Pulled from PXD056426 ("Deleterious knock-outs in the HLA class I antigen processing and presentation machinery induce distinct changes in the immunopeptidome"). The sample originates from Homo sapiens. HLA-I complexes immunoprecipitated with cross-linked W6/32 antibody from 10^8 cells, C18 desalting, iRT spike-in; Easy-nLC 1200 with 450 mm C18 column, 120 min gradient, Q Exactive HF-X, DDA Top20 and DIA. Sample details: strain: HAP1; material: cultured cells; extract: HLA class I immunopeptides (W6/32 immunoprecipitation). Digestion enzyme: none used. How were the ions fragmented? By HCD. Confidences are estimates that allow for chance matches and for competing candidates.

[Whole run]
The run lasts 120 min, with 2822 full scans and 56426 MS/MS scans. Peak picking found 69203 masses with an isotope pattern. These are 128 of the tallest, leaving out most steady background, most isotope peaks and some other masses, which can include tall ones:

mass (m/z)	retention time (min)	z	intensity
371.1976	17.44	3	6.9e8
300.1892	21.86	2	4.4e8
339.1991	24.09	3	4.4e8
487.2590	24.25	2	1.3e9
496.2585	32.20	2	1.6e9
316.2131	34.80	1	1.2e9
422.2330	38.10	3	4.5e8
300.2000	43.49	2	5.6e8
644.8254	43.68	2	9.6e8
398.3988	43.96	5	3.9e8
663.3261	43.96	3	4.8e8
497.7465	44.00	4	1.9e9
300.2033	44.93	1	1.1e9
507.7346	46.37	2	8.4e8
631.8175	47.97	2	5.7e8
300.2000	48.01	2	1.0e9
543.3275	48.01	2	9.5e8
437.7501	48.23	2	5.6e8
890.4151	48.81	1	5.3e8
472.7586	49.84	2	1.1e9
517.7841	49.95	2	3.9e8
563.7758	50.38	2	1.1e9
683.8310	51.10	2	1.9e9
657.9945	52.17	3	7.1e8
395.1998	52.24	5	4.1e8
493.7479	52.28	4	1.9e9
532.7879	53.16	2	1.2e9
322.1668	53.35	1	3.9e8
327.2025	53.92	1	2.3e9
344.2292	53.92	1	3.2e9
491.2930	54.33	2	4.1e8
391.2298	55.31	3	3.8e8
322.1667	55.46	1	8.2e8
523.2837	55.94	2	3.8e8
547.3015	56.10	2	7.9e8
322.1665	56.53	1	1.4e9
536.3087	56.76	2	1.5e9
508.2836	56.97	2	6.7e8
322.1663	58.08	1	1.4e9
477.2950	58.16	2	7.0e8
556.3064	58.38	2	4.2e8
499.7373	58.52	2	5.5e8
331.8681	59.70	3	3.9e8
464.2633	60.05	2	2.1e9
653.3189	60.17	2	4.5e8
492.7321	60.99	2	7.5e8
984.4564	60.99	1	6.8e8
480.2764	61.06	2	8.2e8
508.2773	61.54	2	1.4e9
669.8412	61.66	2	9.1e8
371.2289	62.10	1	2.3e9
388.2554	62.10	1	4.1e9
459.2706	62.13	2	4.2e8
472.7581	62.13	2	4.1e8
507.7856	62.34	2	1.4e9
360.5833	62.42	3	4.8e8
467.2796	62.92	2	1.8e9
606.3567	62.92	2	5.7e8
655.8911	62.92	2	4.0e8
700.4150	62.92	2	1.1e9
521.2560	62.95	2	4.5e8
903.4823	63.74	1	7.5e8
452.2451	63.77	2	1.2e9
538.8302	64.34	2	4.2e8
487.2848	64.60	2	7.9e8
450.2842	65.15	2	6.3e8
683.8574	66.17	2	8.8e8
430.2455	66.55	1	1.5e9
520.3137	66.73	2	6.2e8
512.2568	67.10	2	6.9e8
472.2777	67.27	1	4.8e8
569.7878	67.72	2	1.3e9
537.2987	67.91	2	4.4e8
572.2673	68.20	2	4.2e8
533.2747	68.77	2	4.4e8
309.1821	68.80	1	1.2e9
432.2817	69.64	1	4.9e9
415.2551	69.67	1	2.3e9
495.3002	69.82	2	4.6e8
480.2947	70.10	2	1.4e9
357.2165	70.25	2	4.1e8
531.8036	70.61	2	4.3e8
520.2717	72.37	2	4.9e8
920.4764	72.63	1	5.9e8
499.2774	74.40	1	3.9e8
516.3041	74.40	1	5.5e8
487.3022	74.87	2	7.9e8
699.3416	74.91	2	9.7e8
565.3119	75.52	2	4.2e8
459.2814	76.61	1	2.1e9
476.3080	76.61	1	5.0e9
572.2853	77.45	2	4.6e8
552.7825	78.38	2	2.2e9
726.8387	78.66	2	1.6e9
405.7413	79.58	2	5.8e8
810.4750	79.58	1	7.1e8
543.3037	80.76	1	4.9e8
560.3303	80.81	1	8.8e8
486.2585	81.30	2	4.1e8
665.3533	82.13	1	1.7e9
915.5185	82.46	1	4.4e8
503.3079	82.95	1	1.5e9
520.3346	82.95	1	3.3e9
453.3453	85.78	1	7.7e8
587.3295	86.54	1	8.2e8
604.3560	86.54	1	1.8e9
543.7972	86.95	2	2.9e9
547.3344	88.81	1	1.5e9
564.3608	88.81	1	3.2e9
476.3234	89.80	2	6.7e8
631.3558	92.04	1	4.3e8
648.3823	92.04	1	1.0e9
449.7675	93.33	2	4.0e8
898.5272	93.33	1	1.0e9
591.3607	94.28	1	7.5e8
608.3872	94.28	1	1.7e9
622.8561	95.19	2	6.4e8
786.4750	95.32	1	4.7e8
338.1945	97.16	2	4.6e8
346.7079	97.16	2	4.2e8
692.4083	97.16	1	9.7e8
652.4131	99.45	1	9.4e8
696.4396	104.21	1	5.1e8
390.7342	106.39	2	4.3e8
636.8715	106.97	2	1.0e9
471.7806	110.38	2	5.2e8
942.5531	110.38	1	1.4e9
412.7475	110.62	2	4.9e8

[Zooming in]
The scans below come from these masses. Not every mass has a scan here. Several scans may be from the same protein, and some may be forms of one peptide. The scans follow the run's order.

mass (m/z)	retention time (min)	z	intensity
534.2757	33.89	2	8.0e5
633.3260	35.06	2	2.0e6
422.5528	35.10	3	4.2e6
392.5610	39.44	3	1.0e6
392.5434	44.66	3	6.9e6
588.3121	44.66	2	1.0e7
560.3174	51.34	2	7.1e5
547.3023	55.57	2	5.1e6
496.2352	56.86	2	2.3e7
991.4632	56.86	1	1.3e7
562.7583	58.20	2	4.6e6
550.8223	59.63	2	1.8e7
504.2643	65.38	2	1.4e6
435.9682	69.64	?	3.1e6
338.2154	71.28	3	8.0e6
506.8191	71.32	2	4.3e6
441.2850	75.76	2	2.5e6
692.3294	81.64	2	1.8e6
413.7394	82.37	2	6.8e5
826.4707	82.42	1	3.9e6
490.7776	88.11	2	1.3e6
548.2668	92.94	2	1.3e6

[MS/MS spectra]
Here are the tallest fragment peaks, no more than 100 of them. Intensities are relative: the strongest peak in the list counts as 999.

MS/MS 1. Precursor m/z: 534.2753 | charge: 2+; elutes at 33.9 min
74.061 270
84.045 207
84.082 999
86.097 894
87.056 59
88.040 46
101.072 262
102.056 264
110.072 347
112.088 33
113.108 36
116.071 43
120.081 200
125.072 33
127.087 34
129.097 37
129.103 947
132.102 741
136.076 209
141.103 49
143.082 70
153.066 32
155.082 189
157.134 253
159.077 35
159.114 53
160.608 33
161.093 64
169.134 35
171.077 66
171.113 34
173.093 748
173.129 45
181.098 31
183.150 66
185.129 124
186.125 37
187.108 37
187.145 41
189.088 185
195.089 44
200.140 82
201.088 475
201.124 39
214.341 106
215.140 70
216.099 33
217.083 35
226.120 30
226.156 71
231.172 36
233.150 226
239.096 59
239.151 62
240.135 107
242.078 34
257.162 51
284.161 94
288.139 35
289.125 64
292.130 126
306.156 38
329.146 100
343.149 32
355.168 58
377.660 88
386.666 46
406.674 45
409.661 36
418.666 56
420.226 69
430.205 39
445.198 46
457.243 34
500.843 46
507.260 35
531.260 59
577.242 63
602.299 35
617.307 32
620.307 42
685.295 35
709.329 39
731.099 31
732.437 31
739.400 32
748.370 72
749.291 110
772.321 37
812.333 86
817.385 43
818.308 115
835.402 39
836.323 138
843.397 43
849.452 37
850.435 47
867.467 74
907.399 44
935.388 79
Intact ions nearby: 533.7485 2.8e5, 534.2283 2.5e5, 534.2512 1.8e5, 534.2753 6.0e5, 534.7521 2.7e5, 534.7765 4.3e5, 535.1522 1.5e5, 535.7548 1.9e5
Fragment matches:
m/z 132.102: y1+ +L
m/z 233.150: y2+ +T
m/z 739.400: y6+
m/z 867.467: y7+ +Q
m/z 201.088: b2+ +AE
m/z 329.146: b3+ +Q
m/z 457.243: b4+ +K
m/z 620.307: b5+ +Y
m/z 748.370: b6+ +Q
m/z 835.402: b7+ +S
m/z 215.140: y2-H2O+
m/z 849.452: y7-H2O+
m/z 850.435: y7-NH3+
m/z 602.299: b5-H2O+
m/z 817.385: b7-H2O+
m/z 173.093: a2+
m/z 420.226: int. QKY
m/z 507.260: int. KYQS
m/z 74.061: imm(T)
m/z 84.045: imm(E-H2O)
m/z 84.082: imm(K-NH3)
m/z 86.097: imm(L/I)
m/z 101.072: imm(Q)
m/z 102.056: imm(E)
m/z 136.076: imm(Y)
Top candidate: AEQKYQSTL - 0.99

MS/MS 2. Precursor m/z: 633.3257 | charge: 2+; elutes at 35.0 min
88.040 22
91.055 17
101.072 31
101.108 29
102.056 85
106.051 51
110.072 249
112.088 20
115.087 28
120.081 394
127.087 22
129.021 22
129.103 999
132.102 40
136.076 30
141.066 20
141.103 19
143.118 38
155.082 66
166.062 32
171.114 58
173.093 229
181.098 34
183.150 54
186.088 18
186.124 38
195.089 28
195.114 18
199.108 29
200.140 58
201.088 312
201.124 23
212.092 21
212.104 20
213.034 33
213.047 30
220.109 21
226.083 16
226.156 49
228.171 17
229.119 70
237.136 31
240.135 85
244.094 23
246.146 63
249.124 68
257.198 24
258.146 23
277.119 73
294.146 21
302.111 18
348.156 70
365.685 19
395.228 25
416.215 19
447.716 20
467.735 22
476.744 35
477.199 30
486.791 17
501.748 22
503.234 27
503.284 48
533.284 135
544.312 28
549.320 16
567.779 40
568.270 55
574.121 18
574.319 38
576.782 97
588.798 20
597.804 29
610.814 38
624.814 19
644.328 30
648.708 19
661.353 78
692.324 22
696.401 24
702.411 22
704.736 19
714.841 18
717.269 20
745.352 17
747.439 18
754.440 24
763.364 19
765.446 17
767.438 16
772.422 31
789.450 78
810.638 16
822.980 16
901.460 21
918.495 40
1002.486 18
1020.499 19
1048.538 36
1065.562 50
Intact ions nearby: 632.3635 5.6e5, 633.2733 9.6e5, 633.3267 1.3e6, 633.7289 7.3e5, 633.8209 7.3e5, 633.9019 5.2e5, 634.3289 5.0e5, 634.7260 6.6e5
Fragment matches:
m/z 132.102: y1+ +L
m/z 246.146: y2+ +N
m/z 503.284: y4+ +KE
m/z 574.319: y5+ +A
m/z 661.353: y6+ +S
m/z 789.450: y7+ +K
m/z 395.228: y7++
m/z 918.495: y8+ +E
m/z 1065.562: y9+ +F
m/z 533.284: y9++
m/z 597.804: y10++ +E
m/z 201.088: b2+ +AE
m/z 348.156: b3+ +F
m/z 477.199: b4+ +E
m/z 692.324: b6+ +KS
m/z 763.364: b7+ +A
m/z 1020.499: b9+ +KE
m/z 567.779: b10++ +N
m/z 229.119: y2-NH3+
m/z 644.328: y6-NH3+
m/z 772.422: y7-NH3+
m/z 901.460: y8-NH3+
m/z 1048.538: y9-NH3+
m/z 588.798: y10-H2O++
m/z 294.146: b5-H2O++
m/z 745.352: b7-H2O+
m/z 1002.486: b9-H2O+
m/z 501.748: b9-H2O++
m/z 173.093: a2+
m/z 624.814: prec-NH3++
m/z 416.215: int. EKSA
m/z 101.108: imm(K)
m/z 102.056: imm(E)
m/z 120.081: imm(F)
Top candidate: AEFEKSAKENL - 0.99

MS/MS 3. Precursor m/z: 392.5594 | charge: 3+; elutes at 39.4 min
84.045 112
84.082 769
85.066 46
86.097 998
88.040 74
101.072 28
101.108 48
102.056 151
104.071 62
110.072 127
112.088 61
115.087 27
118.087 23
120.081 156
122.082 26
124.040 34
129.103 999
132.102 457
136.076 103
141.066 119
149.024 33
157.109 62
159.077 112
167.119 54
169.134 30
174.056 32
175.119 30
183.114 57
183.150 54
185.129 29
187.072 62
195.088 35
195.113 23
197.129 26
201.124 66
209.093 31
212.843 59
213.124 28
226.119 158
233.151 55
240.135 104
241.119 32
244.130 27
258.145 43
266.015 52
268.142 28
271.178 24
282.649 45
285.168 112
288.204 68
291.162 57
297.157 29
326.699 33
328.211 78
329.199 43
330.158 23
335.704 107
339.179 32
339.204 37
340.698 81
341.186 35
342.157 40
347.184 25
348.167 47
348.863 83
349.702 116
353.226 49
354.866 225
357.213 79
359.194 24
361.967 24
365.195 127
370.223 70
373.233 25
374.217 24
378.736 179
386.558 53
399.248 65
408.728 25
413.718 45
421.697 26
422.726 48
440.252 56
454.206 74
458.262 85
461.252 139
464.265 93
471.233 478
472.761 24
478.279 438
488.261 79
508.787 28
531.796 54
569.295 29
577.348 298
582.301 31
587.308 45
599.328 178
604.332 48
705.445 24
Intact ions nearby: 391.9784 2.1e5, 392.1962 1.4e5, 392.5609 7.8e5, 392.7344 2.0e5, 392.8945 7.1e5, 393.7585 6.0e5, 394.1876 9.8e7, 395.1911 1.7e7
Fragment matches:
m/z 132.102: y1+ +L
m/z 233.151: y2+ +T
m/z 258.145: b2+ +KE
m/z 357.213: b3+ +V
m/z 458.262: b4+ +T
m/z 587.308: b5+ +E
m/z 422.726: b7++ +KE
m/z 240.135: b2-H2O+
m/z 241.119: b2-NH3+
m/z 339.204: b3-H2O+
m/z 440.252: b4-H2O+
m/z 569.295: b5-H2O+
m/z 413.718: b7-H2O++
m/z 101.108: a1+
m/z 386.558: prec-H2O+++
m/z 341.186: int. TEK-H2O
m/z 359.194: int. TEK
m/z 84.045: imm(E-H2O)
m/z 84.082: imm(K-NH3)
m/z 86.097: imm(L/I)
m/z 102.056: imm(E)
Top candidate: KEVTEKEVTL - 0.99

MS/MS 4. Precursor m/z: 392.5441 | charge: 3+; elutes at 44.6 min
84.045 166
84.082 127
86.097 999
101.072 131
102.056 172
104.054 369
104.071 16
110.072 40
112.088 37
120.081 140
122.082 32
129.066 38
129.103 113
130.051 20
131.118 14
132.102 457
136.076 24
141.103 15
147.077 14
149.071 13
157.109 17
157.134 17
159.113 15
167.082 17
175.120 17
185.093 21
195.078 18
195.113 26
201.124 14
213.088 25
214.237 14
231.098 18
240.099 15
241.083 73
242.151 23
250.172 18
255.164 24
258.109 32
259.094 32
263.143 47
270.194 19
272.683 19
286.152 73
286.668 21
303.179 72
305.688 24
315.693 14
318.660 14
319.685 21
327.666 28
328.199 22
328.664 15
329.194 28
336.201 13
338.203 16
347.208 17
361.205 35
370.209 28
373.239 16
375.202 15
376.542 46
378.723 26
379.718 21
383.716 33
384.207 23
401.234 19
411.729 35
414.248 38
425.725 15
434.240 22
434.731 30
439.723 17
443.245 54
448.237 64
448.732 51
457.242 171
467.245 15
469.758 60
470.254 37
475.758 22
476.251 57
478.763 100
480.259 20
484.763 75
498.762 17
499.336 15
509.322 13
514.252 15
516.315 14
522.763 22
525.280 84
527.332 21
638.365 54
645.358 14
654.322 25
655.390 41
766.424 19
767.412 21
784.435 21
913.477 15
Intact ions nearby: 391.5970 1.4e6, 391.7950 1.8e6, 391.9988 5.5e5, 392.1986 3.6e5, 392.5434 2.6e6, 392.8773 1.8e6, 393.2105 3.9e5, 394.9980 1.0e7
Fragment matches:
m/z 132.102: y1+ +L
m/z 263.143: y2+ +M
m/z 286.152: b2+ +RE
m/z 414.248: b3+ +K
m/z 527.332: b4+ +L
m/z 655.390: b5+ +Q
m/z 328.199: b5++
m/z 784.435: b6+ +E
m/z 913.477: b7+ +E
m/z 457.242: b7++
m/z 522.763: b8++ +M
m/z 509.322: b4-H2O+
m/z 255.164: b4-H2O++
m/z 638.365: b5-NH3+
m/z 319.685: b5-NH3++
m/z 766.424: b6-H2O+
m/z 767.412: b6-NH3+
m/z 383.716: b6-H2O++
m/z 384.207: b6-NH3++
m/z 448.237: b7-H2O++
m/z 448.732: b7-NH3++
m/z 514.252: b8-NH3++
m/z 499.336: a4+
m/z 231.098: int. EE-CO
m/z 240.099: int. QE-H2O
m/z 241.083: int. EE-H2O
m/z 242.151: int. LQ
m/z 258.109: int. QE
m/z 259.094: int. EE
m/z 84.045: imm(E-H2O)
m/z 84.082: imm(K-NH3)
m/z 86.097: imm(L/I)
m/z 101.072: imm(Q)
m/z 102.056: imm(E)
m/z 104.054: imm(M)
m/z 112.088: imm(R-NH3)
Top candidate: REKLQEEML - 0.99

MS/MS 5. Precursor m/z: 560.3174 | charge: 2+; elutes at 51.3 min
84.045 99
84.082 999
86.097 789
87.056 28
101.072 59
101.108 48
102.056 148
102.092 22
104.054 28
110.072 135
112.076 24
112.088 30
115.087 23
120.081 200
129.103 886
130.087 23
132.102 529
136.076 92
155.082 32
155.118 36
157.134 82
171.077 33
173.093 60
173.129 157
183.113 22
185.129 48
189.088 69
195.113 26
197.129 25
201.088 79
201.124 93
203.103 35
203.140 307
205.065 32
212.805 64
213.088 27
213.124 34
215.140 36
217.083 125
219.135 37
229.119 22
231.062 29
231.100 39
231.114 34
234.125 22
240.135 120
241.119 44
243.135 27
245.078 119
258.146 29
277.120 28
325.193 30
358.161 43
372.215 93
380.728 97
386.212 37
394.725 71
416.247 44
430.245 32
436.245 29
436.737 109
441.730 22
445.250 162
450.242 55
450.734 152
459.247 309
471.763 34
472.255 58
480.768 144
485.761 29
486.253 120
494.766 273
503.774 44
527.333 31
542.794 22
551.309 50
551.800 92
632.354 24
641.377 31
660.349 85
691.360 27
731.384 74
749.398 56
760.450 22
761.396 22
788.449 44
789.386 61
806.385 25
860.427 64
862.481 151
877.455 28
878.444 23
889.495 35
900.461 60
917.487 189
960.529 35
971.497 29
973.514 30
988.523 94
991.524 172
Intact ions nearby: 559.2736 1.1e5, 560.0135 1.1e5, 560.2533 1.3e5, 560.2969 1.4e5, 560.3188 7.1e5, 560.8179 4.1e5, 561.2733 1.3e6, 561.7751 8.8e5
Fragment matches:
m/z 132.102: y1+ +L
m/z 203.140: y2+ +A
m/z 749.398: y6+
m/z 862.481: y7+ +L
m/z 991.524: y8+ +E
m/z 258.146: b2+ +KE
m/z 527.333: b4+ +LR
m/z 641.377: b5+ +N
m/z 788.449: b6+ +F
m/z 394.725: b6++
m/z 917.487: b7+ +E
m/z 459.247: b7++
m/z 988.523: b8+ +A
m/z 494.766: b8++
m/z 185.129: y2-H2O+
m/z 731.384: y6-H2O+
m/z 973.514: y8-H2O+
m/z 240.135: b2-H2O+
m/z 241.119: b2-NH3+
m/z 386.212: b6-NH3++
m/z 900.461: b7-NH3+
m/z 450.242: b7-H2O++
m/z 450.734: b7-NH3++
m/z 971.497: b8-NH3+
m/z 485.761: b8-H2O++
m/z 486.253: b8-NH3++
m/z 101.108: a1+
m/z 760.450: a6+
m/z 889.495: a7+
m/z 960.529: a8+
m/z 551.309: prec-H2O++
m/z 551.800: prec-NH3++
m/z 173.093: int. EA-CO
m/z 201.088: int. EA
m/z 215.140: int. EL-CO
m/z 243.135: int. EL
m/z 277.120: int. FE
m/z 84.045: imm(E-H2O)
m/z 84.082: imm(K-NH3)
m/z 86.097: imm(L/I)
m/z 87.056: imm(N)
m/z 102.056: imm(E)
m/z 112.088: imm(R-NH3)
m/z 120.081: imm(F)
Top candidate: KELRNFEAL - 0.99

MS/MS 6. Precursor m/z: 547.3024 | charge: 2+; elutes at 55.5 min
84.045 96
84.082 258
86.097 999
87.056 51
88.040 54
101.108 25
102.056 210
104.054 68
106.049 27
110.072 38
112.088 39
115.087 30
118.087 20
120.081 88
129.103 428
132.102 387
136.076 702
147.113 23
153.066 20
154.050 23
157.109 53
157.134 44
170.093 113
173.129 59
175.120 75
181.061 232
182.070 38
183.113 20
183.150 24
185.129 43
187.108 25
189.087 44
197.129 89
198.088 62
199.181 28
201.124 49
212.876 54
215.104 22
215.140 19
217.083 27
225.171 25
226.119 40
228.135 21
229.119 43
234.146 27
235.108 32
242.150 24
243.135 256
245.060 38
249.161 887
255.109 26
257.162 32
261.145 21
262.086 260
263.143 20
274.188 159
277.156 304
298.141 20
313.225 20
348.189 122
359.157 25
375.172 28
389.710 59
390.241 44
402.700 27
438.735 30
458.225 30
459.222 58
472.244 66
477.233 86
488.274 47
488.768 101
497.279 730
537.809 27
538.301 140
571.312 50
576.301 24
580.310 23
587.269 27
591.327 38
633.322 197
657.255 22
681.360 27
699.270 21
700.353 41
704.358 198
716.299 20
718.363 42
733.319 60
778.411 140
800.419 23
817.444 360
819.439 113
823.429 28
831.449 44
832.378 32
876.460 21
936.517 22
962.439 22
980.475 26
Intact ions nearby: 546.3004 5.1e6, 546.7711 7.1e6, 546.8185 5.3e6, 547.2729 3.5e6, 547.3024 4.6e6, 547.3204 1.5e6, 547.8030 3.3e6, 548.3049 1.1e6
Fragment matches: nothing assigned
Top candidate: none found

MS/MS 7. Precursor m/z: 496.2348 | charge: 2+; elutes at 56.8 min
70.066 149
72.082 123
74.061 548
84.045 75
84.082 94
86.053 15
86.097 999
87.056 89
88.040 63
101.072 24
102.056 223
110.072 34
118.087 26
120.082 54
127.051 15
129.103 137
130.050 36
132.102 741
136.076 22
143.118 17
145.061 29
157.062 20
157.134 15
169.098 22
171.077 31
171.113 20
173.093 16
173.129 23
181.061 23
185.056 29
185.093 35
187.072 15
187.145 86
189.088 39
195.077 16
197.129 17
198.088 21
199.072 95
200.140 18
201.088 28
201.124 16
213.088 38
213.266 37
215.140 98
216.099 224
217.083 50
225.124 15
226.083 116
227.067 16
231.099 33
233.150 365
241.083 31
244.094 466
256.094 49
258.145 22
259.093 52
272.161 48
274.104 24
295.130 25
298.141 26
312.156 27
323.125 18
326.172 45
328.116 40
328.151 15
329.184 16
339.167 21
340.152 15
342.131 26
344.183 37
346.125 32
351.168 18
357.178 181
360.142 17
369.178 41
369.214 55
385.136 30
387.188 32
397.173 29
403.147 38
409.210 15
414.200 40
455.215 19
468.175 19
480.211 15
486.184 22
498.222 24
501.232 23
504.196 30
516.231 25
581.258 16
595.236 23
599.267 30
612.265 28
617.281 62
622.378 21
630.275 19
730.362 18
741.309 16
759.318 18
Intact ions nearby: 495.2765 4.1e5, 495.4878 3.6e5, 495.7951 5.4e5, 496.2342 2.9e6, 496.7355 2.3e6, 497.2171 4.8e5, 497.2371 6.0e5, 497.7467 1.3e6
Fragment matches:
m/z 132.102: y1+ +L
m/z 233.150: y2+ +T
m/z 244.094: b2+ +NE
m/z 357.178: b3+ +I
m/z 414.200: b4+ +G
m/z 501.232: b5+ +S
m/z 630.275: b6+ +E
m/z 759.318: b7+ +E
m/z 215.140: y2-H2O+
m/z 344.183: y3-H2O+
m/z 617.281: y6-H2O+
m/z 730.362: y7-H2O+
m/z 226.083: b2-H2O+
m/z 227.067: b2-NH3+
m/z 339.167: b3-H2O+
m/z 340.152: b3-NH3+
m/z 397.173: b4-NH3+
m/z 612.265: b6-H2O+
m/z 741.309: b7-H2O+
m/z 87.056: a1+
m/z 216.099: a2+
m/z 329.184: a3+
m/z 127.051: int. GS-H2O
m/z 143.118: int. IG-CO
m/z 145.061: int. GS
m/z 171.113: int. IG
m/z 189.088: int. SE-CO
m/z 199.072: int. SE-H2O
m/z 213.088: int. ET-H2O
m/z 217.083: int. SE
m/z 231.099: int. ET
m/z 241.083: int. EE-H2O
m/z 256.094: int. GSE-H2O
m/z 258.145: int. IGS
m/z 259.093: int. EE
m/z 274.104: int. GSE
m/z 328.116: int. SEE-H2O
m/z 342.131: int. EET-H2O
m/z 346.125: int. SEE
m/z 360.142: int. EET
m/z 387.188: int. EIGS
m/z 403.147: int. GSEE
m/z 74.061: imm(T)
m/z 84.045: imm(E-H2O)
m/z 86.097: imm(L/I)
m/z 102.056: imm(E)
Top candidate: NEIGSEETL - 0.99

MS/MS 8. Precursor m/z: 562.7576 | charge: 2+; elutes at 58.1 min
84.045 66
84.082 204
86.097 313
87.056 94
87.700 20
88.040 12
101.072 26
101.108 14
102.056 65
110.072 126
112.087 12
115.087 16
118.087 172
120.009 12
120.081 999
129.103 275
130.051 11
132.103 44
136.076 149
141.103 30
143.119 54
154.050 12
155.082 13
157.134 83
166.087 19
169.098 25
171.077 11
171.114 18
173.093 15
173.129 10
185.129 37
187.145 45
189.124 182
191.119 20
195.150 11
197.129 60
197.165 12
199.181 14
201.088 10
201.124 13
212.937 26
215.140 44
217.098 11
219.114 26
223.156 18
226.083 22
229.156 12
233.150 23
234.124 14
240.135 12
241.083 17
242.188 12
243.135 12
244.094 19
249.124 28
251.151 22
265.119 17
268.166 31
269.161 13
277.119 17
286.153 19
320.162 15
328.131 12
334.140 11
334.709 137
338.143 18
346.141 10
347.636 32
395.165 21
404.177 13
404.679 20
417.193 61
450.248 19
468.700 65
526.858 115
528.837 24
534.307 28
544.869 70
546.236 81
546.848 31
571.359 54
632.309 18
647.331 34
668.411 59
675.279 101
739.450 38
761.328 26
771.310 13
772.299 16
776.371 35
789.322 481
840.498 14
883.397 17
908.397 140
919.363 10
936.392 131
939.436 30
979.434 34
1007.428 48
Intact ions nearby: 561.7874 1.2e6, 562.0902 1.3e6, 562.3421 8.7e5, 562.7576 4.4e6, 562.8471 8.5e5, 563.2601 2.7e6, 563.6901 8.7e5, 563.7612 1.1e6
Fragment matches:
m/z 118.087: y1+ +V
m/z 189.124: y2+ +A
m/z 286.153: b2+ +RE
m/z 417.193: b3+ +M
m/z 546.236: b4+ +E
m/z 675.279: b5+ +E
m/z 338.143: b5++
m/z 789.322: b6+ +N
m/z 395.165: b6++
m/z 936.392: b7+ +F
m/z 468.700: b7++
m/z 1007.428: b8+ +A
m/z 171.114: y2-H2O+
m/z 771.310: b6-H2O+
m/z 772.299: b6-NH3+
m/z 919.363: b7-NH3+
m/z 761.328: a6+
m/z 908.397: a7+
m/z 979.434: a8+
m/z 191.119: int. FA-CO
m/z 219.114: int. FA
m/z 226.083: int. EN-H2O
m/z 244.094: int. EN
m/z 84.045: imm(E-H2O)
m/z 87.056: imm(N)
m/z 102.056: imm(E)
m/z 112.087: imm(R-NH3)
m/z 120.081: imm(F)
Top candidate: REMEENFAV - 0.99

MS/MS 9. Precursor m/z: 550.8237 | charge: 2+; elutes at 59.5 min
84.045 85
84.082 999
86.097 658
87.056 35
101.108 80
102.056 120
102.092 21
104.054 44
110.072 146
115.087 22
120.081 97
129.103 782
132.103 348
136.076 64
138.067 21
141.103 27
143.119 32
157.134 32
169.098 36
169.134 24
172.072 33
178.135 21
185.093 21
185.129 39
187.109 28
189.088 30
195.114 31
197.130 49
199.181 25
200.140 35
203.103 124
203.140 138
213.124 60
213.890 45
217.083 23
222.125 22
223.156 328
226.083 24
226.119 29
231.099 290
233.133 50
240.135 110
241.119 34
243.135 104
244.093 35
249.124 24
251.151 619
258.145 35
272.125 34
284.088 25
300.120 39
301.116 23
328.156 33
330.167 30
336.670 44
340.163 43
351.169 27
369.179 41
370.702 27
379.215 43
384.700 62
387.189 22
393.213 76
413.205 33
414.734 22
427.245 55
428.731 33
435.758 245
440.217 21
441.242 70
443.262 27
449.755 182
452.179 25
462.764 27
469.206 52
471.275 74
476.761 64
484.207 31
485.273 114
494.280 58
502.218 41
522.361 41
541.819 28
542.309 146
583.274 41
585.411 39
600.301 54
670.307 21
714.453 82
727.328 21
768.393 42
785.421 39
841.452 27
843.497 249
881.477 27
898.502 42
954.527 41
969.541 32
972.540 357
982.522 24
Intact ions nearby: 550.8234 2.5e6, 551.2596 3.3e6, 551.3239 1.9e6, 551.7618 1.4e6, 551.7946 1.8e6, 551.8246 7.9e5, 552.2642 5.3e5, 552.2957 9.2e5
Fragment matches:
m/z 132.103: y1+ +L
m/z 203.140: y2+ +A
m/z 585.411: y5+ +RLI
m/z 714.453: y6+ +E
m/z 843.497: y7+ +E
m/z 972.540: y8+ +E
m/z 258.145: b2+ +KE
m/z 387.189: b3+ +E
m/z 336.670: b5++ +ER
m/z 785.421: b6+ +L
m/z 393.213: b6++
m/z 898.502: b7+ +I
m/z 449.755: b7++
m/z 969.541: b8+ +A
m/z 485.273: b8++
m/z 185.129: y2-H2O+
m/z 954.527: y8-H2O+
m/z 240.135: b2-H2O+
m/z 241.119: b2-NH3+
m/z 369.179: b3-H2O+
m/z 328.156: b5-NH3++
m/z 768.393: b6-NH3+
m/z 384.700: b6-NH3++
m/z 881.477: b7-NH3+
m/z 441.242: b7-NH3++
m/z 476.761: b8-NH3++
m/z 101.108: a1+
m/z 541.819: prec-H2O++
m/z 542.309: prec-NH3++
m/z 84.045: imm(E-H2O)
m/z 84.082: imm(K-NH3)
m/z 86.097: imm(L/I)
m/z 102.056: imm(E)
Top candidate: KEEERLIAL - 0.99
Further peaks fit a co-eluting peptide: TEVGDPAGNEL [z=2] - b2+ 231.099, b3+ 330.167, b5+ 502.218, y6+ 600.301, b7+ 670.307, b8+ 727.328

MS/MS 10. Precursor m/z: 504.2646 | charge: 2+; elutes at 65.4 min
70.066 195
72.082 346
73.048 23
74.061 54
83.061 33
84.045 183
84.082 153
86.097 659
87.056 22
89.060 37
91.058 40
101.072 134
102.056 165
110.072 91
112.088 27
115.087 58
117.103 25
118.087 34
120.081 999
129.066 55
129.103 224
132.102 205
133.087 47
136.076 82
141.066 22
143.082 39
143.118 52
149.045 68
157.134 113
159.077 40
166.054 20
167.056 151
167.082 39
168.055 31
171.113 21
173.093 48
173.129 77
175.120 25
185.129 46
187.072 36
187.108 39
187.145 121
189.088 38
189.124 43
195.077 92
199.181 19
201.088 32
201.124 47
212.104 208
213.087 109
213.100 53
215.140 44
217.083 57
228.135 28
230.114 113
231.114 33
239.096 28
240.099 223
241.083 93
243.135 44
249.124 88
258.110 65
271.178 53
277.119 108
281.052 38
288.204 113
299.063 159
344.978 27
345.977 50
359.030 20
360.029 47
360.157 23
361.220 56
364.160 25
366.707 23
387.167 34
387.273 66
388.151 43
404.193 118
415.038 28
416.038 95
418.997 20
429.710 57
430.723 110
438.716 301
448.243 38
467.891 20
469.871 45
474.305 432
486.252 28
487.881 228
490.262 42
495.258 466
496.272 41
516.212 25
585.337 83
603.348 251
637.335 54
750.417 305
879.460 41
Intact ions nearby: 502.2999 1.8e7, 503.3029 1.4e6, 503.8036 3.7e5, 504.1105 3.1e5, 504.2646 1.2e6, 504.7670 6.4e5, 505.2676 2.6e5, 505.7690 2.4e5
Fragment matches:
m/z 132.102: y1+ +L
m/z 288.204: y2+ +R
m/z 387.273: y3+ +V
m/z 474.305: y4+ +S
m/z 603.348: y5+ +E
m/z 750.417: y6+ +F
m/z 879.460: y7+ +E
m/z 258.110: b2+ +QE
m/z 438.716: b7++
m/z 271.178: y2-NH3+
m/z 585.337: y5-H2O+
m/z 366.707: y6-H2O++
m/z 240.099: b2-H2O+
m/z 241.083: b2-NH3+
m/z 387.167: b3-H2O+
m/z 388.151: b3-NH3+
m/z 516.212: b4-H2O+
m/z 429.710: b7-H2O++
m/z 101.072: a1+
m/z 230.114: a2+
m/z 495.258: prec-H2O++
m/z 187.108: int. SV
m/z 189.088: int. ES-CO
m/z 217.083: int. ES
m/z 249.124: int. EF-CO
m/z 277.119: int. EF
m/z 72.082: imm(V)
m/z 84.045: imm(E-H2O)
m/z 86.097: imm(L/I)
m/z 102.056: imm(E)
m/z 112.088: imm(R-NH3)
m/z 120.081: imm(F)
Top candidate: QEFESVRL - 0.99

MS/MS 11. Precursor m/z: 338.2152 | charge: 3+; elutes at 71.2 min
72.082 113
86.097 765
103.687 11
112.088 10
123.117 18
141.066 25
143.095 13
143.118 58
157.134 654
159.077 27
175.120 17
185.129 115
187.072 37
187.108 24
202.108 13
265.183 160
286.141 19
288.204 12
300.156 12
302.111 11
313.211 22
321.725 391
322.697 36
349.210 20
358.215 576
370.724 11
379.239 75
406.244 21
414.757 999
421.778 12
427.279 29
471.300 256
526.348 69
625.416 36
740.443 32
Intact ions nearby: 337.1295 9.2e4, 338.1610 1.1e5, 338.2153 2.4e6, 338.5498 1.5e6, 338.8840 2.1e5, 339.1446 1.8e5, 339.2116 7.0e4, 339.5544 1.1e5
Fragment matches:
m/z 288.204: y2+ +RL
m/z 321.725: y5++ +VVR
m/z 379.239: y6++ +D
m/z 414.757: y7++ +A
m/z 471.300: y8++ +L
m/z 185.129: b2+ +AL
m/z 427.279: y3-NH3+
m/z 526.348: y4-NH3+
m/z 625.416: y5-NH3+
m/z 313.211: y5-NH3++
m/z 740.443: y6-NH3+
m/z 370.724: y6-NH3++
m/z 406.244: y7-NH3++
m/z 157.134: a2+
m/z 159.077: int. AD-CO
m/z 187.072: int. AD
m/z 286.141: int. ADV
m/z 300.156: int. LAD
m/z 72.082: imm(V)
m/z 86.097: imm(L/I)
m/z 112.088: imm(R-NH3)
Top candidate: ALADVVRRL - 0.99

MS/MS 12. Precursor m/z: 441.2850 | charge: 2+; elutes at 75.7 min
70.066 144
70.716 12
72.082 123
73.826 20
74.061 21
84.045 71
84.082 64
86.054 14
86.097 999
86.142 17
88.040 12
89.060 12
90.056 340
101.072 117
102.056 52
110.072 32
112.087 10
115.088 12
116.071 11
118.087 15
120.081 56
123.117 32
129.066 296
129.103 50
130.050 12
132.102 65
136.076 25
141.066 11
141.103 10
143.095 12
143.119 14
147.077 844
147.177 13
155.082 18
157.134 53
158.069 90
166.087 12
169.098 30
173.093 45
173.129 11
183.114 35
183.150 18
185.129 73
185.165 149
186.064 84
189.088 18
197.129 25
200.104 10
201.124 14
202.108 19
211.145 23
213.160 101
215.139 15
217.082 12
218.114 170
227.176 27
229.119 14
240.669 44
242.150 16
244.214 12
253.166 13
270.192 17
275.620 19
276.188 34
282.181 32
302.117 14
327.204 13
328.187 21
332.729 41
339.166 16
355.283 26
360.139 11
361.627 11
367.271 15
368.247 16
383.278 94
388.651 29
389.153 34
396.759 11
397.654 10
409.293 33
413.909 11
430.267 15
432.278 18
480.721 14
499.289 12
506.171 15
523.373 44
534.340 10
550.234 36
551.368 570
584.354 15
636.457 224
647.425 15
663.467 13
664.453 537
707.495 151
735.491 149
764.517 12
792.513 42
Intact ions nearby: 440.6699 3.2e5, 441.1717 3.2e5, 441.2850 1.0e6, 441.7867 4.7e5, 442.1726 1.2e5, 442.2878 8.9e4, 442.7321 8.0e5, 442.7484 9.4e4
Fragment matches:
m/z 90.056: y1+ +A
m/z 147.077: y2+ +G
m/z 218.114: y3+ +A
m/z 499.289: y6+ +PAL
m/z 270.192: b2+ +RL
m/z 383.278: b3+ +L
m/z 240.669: b4++ +P
m/z 551.368: b5+ +A
m/z 276.188: b5++
m/z 664.453: b6+ +L
m/z 332.729: b6++
m/z 735.491: b7+ +A
m/z 368.247: b7++
m/z 792.513: b8+ +G
m/z 396.759: b8++
m/z 129.066: y2-H2O+
m/z 200.104: y3-H2O+
m/z 253.166: b2-NH3+
m/z 534.340: b5-NH3+
m/z 647.425: b6-NH3+
m/z 355.283: a3+
m/z 523.373: a5+
m/z 636.457: a6+
m/z 707.495: a7+
m/z 764.517: a8+
m/z 432.278: prec-H2O++
m/z 141.103: int. PA-CO
m/z 157.134: int. AL-CO
m/z 169.098: int. PA
m/z 183.150: int. LP-CO
m/z 185.129: int. AL
m/z 211.145: int. LP
m/z 227.176: int. LL
m/z 242.150: int. LAG
m/z 282.181: int. LPA
m/z 70.066: imm(P)
m/z 86.097: imm(L/I)
m/z 112.087: imm(R-NH3)
Top candidate: RLLPALAGA - 0.99

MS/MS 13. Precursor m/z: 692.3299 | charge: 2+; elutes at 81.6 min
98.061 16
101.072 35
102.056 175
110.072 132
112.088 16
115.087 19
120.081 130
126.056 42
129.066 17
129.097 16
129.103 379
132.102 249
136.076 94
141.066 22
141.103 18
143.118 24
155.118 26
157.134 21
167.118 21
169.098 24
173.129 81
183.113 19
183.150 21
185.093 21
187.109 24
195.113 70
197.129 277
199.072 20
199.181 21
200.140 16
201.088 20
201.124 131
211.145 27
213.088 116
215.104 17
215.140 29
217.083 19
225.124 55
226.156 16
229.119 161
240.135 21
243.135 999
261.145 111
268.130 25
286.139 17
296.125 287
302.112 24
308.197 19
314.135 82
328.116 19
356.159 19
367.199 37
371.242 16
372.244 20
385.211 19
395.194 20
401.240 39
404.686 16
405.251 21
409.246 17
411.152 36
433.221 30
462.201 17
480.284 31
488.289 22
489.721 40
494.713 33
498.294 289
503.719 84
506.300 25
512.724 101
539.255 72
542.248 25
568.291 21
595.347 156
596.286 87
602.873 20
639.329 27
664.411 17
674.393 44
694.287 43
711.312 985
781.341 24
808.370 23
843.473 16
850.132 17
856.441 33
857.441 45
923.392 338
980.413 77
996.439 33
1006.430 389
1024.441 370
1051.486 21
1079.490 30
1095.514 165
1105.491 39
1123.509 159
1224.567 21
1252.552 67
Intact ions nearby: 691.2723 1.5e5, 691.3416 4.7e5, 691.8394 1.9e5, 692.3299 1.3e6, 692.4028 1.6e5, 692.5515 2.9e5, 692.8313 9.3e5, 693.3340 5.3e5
Fragment matches:
m/z 132.102: y1+ +L
m/z 261.145: y2+ +E
m/z 433.221: b3+ +REF
m/z 596.286: b4+ +Y
m/z 711.312: b5+ +D
m/z 356.159: b5++
m/z 808.370: b6+ +P
m/z 404.686: b6++
m/z 923.392: b7+ +D
m/z 462.201: b7++
m/z 1024.441: b8+ +T
m/z 512.724: b8++
m/z 1123.509: b9+ +V
m/z 1252.552: b10+ +E
m/z 243.135: y2-H2O+
m/z 694.287: b5-NH3+
m/z 1006.430: b8-H2O+
m/z 503.719: b8-H2O++
m/z 1105.491: b9-H2O+
m/z 568.291: a4+
m/z 996.439: a8+
m/z 1095.514: a9+
m/z 173.129: int. TV-CO
m/z 183.113: int. TV-H2O
m/z 185.093: int. DP-CO
m/z 199.072: int. DT-H2O
m/z 201.124: int. TV
m/z 213.088: int. DP
m/z 217.083: int. DT
m/z 229.119: int. VE
m/z 296.125: int. PDT-H2O
m/z 314.135: int. PDT
m/z 328.116: int. DPD
m/z 542.248: int. PDTVE
m/z 102.056: imm(E)
m/z 112.088: imm(R-NH3)
m/z 120.081: imm(F)
m/z 136.076: imm(Y)
Top candidate: REFYDPDTVEL - 0.99

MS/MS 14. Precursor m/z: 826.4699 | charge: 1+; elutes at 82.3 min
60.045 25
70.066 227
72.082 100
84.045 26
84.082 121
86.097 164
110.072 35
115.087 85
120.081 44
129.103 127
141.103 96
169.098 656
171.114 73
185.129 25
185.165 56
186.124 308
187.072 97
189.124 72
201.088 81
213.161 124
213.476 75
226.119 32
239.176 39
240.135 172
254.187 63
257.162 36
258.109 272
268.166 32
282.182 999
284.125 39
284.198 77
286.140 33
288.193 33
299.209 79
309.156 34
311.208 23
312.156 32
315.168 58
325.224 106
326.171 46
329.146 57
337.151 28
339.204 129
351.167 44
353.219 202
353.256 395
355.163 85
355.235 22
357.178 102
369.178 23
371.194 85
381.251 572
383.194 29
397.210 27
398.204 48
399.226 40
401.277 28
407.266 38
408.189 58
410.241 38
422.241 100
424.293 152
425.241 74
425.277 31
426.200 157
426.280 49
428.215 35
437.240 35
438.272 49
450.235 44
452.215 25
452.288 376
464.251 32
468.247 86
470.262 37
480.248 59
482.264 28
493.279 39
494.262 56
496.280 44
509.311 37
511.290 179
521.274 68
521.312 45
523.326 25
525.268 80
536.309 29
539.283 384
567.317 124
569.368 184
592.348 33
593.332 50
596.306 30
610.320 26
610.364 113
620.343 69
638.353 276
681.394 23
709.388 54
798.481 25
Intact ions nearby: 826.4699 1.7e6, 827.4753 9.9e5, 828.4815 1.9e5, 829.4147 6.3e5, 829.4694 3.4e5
Fragment matches:
m/z 189.124: y2+ +AV
m/z 288.193: y3+ +V
m/z 401.277: y4+ +L
m/z 569.368: y6+ +PA
m/z 187.072: b2+ +GE
m/z 258.109: b3+ +A
m/z 355.163: b4+ +P
m/z 426.200: b5+ +A
m/z 539.283: b6+ +L
m/z 638.353: b7+ +V
m/z 709.388: b8+ +A
m/z 171.114: y2-H2O+
m/z 337.151: b4-H2O+
m/z 408.189: b5-H2O+
m/z 521.274: b6-H2O+
m/z 620.343: b7-H2O+
m/z 398.204: a5+
m/z 511.290: a6+
m/z 681.394: a8+
m/z 240.135: int. APA
m/z 282.182: int. PAL
m/z 284.198: int. ALV
m/z 353.219: int. APAL
m/z 355.235: int. ALVA
m/z 369.178: int. EAPA
m/z 381.251: int. PALV
m/z 452.288: int. PALVA
m/z 70.066: imm(P)
m/z 72.082: imm(V)
m/z 84.045: imm(E-H2O)
m/z 86.097: imm(L/I)
Top candidate: GEAPALVAV - 0.99

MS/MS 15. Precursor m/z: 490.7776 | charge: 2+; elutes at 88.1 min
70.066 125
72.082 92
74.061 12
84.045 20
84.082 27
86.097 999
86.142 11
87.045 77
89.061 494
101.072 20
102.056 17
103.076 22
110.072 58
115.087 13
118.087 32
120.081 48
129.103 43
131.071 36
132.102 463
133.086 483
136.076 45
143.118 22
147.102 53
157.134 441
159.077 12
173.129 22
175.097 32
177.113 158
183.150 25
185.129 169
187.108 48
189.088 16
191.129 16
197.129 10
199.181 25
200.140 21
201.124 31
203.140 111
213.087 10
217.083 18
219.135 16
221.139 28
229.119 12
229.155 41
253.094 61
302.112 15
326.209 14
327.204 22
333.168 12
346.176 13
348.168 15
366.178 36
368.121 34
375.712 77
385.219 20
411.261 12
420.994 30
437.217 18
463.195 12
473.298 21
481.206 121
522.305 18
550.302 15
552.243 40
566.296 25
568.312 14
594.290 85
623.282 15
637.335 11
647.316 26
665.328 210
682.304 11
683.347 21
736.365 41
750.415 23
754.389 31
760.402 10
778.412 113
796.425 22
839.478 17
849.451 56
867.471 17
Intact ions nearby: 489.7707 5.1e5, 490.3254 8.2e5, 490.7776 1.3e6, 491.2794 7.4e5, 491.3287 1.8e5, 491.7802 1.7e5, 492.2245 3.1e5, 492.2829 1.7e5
Fragment matches:
m/z 132.102: y1+ +L
m/z 203.140: y2+ +A
m/z 568.312: y5+ +HDL
m/z 796.425: y7+ +LD
m/z 185.129: b2+ +AL
m/z 550.302: b5+ +LDH
m/z 665.328: b6+ +D
m/z 333.168: b6++
m/z 778.412: b7+ +L
m/z 849.451: b8+ +A
m/z 647.316: b6-H2O+
m/z 760.402: b7-H2O+
m/z 157.134: a2+
m/z 522.305: a5+
m/z 637.335: a6+
m/z 750.415: a7+
m/z 201.124: int. LD-CO
m/z 229.119: int. LD
m/z 253.094: int. DH
m/z 366.178: int. LDH
m/z 368.121: int. DHD
m/z 437.217: int. HDLA
m/z 481.206: int. LDHD
m/z 86.097: imm(L/I)
m/z 110.072: imm(H)
Top candidate: ALLDHDLAL - 0.95

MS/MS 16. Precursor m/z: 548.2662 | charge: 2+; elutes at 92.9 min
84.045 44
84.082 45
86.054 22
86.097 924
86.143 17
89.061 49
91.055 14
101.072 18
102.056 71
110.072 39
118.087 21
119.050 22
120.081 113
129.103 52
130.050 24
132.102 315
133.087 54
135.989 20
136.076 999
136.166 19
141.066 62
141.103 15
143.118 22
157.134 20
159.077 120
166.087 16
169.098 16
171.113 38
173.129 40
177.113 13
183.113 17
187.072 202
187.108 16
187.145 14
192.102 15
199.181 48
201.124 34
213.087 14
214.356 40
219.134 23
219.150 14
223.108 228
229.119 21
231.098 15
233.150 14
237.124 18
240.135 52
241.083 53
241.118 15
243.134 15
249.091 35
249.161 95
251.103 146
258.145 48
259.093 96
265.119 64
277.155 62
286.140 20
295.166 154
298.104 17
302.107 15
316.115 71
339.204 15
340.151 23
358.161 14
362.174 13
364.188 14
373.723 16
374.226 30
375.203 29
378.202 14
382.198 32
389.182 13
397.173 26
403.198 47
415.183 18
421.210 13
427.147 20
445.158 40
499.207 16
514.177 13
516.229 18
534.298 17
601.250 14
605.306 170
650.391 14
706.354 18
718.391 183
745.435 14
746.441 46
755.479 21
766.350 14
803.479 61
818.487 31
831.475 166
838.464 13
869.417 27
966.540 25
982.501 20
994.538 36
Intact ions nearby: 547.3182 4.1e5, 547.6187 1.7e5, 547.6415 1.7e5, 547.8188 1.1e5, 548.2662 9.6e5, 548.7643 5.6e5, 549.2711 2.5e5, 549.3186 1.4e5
Fragment matches:
m/z 132.102: y1+ +L
m/z 295.166: y2+ +Y
m/z 382.198: y3+ +S
m/z 187.072: b2+ +GE
m/z 316.115: b3+ +E
m/z 445.158: b4+ +E
m/z 601.250: b6+ +VG
m/z 277.155: y2-H2O+
m/z 364.188: y3-H2O+
m/z 534.298: y5-H2O+
m/z 298.104: b3-H2O+
m/z 427.147: b4-H2O+
m/z 159.077: a2+
m/z 143.118: int. GL-CO
m/z 171.113: int. GL
m/z 173.129: int. LS-CO
m/z 183.113: int. LS-H2O
m/z 201.124: int. LS
m/z 223.108: int. SY-CO
m/z 229.119: int. EV
m/z 231.098: int. EE-CO
m/z 240.135: int. GLS-H2O
m/z 241.083: int. EE-H2O
m/z 251.103: int. SY
m/z 258.145: int. GLS
m/z 259.093: int. EE
m/z 286.140: int. EVG
m/z 340.151: int. EEV-H2O
m/z 358.161: int. EEV
m/z 415.183: int. EEVG
m/z 421.210: int. GLSY
m/z 84.045: imm(E-H2O)
m/z 86.097: imm(L/I)
m/z 102.056: imm(E)
m/z 136.076: imm(Y)
Top candidate: GEEEVGLSYL - 0.99

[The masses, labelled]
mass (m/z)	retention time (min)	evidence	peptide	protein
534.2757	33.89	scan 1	AEQKYQSTL	DUS2
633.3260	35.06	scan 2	AEFEKSAKENL	BBX
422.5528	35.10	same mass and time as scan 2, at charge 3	AEFEKSAKENL	BBX
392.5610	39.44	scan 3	KEVTEKEVTL	MTMR12
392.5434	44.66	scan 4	REKLQEEML	VIM
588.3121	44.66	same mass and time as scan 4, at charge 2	REKLQEEML	VIM
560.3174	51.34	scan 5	KELRNFEAL	BBX
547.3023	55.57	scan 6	no label	-
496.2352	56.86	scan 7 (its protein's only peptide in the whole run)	NEIGSEETL	AARSD1 (rests on one peptide)
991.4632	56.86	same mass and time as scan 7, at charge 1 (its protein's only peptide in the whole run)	NEIGSEETL	AARSD1 (rests on one peptide)
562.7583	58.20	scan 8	REMEENFAV	VIM
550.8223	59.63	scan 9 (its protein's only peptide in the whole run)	KEEERLIAL	SYNJ2 (rests on one peptide)
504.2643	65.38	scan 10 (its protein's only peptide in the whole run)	QEFESVRL	USP47 (rests on one peptide)
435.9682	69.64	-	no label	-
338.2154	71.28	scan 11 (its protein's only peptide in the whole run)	ALADVVRRL	EML1 (rests on one peptide)
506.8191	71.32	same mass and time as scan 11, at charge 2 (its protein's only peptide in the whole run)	ALADVVRRL	EML1 (rests on one peptide)
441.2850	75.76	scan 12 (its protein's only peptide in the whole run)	RLLPALAGA	POMT1 (rests on one peptide)
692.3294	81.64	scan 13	REFYDPDTVEL	DPY19L3
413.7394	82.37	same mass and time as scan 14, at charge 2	GEAPALVAV	EPG5
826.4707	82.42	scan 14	GEAPALVAV	EPG5
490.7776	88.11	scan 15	ALLDHDLAL	THOC2
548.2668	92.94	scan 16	GEEEVGLSYL	ANP32E

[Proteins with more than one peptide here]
- Scans 2 and 5: 2 peptides of HMG box transcription factor BBX (BBX, Q8WY36). These scans cover residues 354-364 and 368-376 of its 941 residues.
- Scans 4 and 8: 2 peptides of Vimentin (VIM, P08670). These scans cover residues 186-194 and 345-353 of its 466 residues.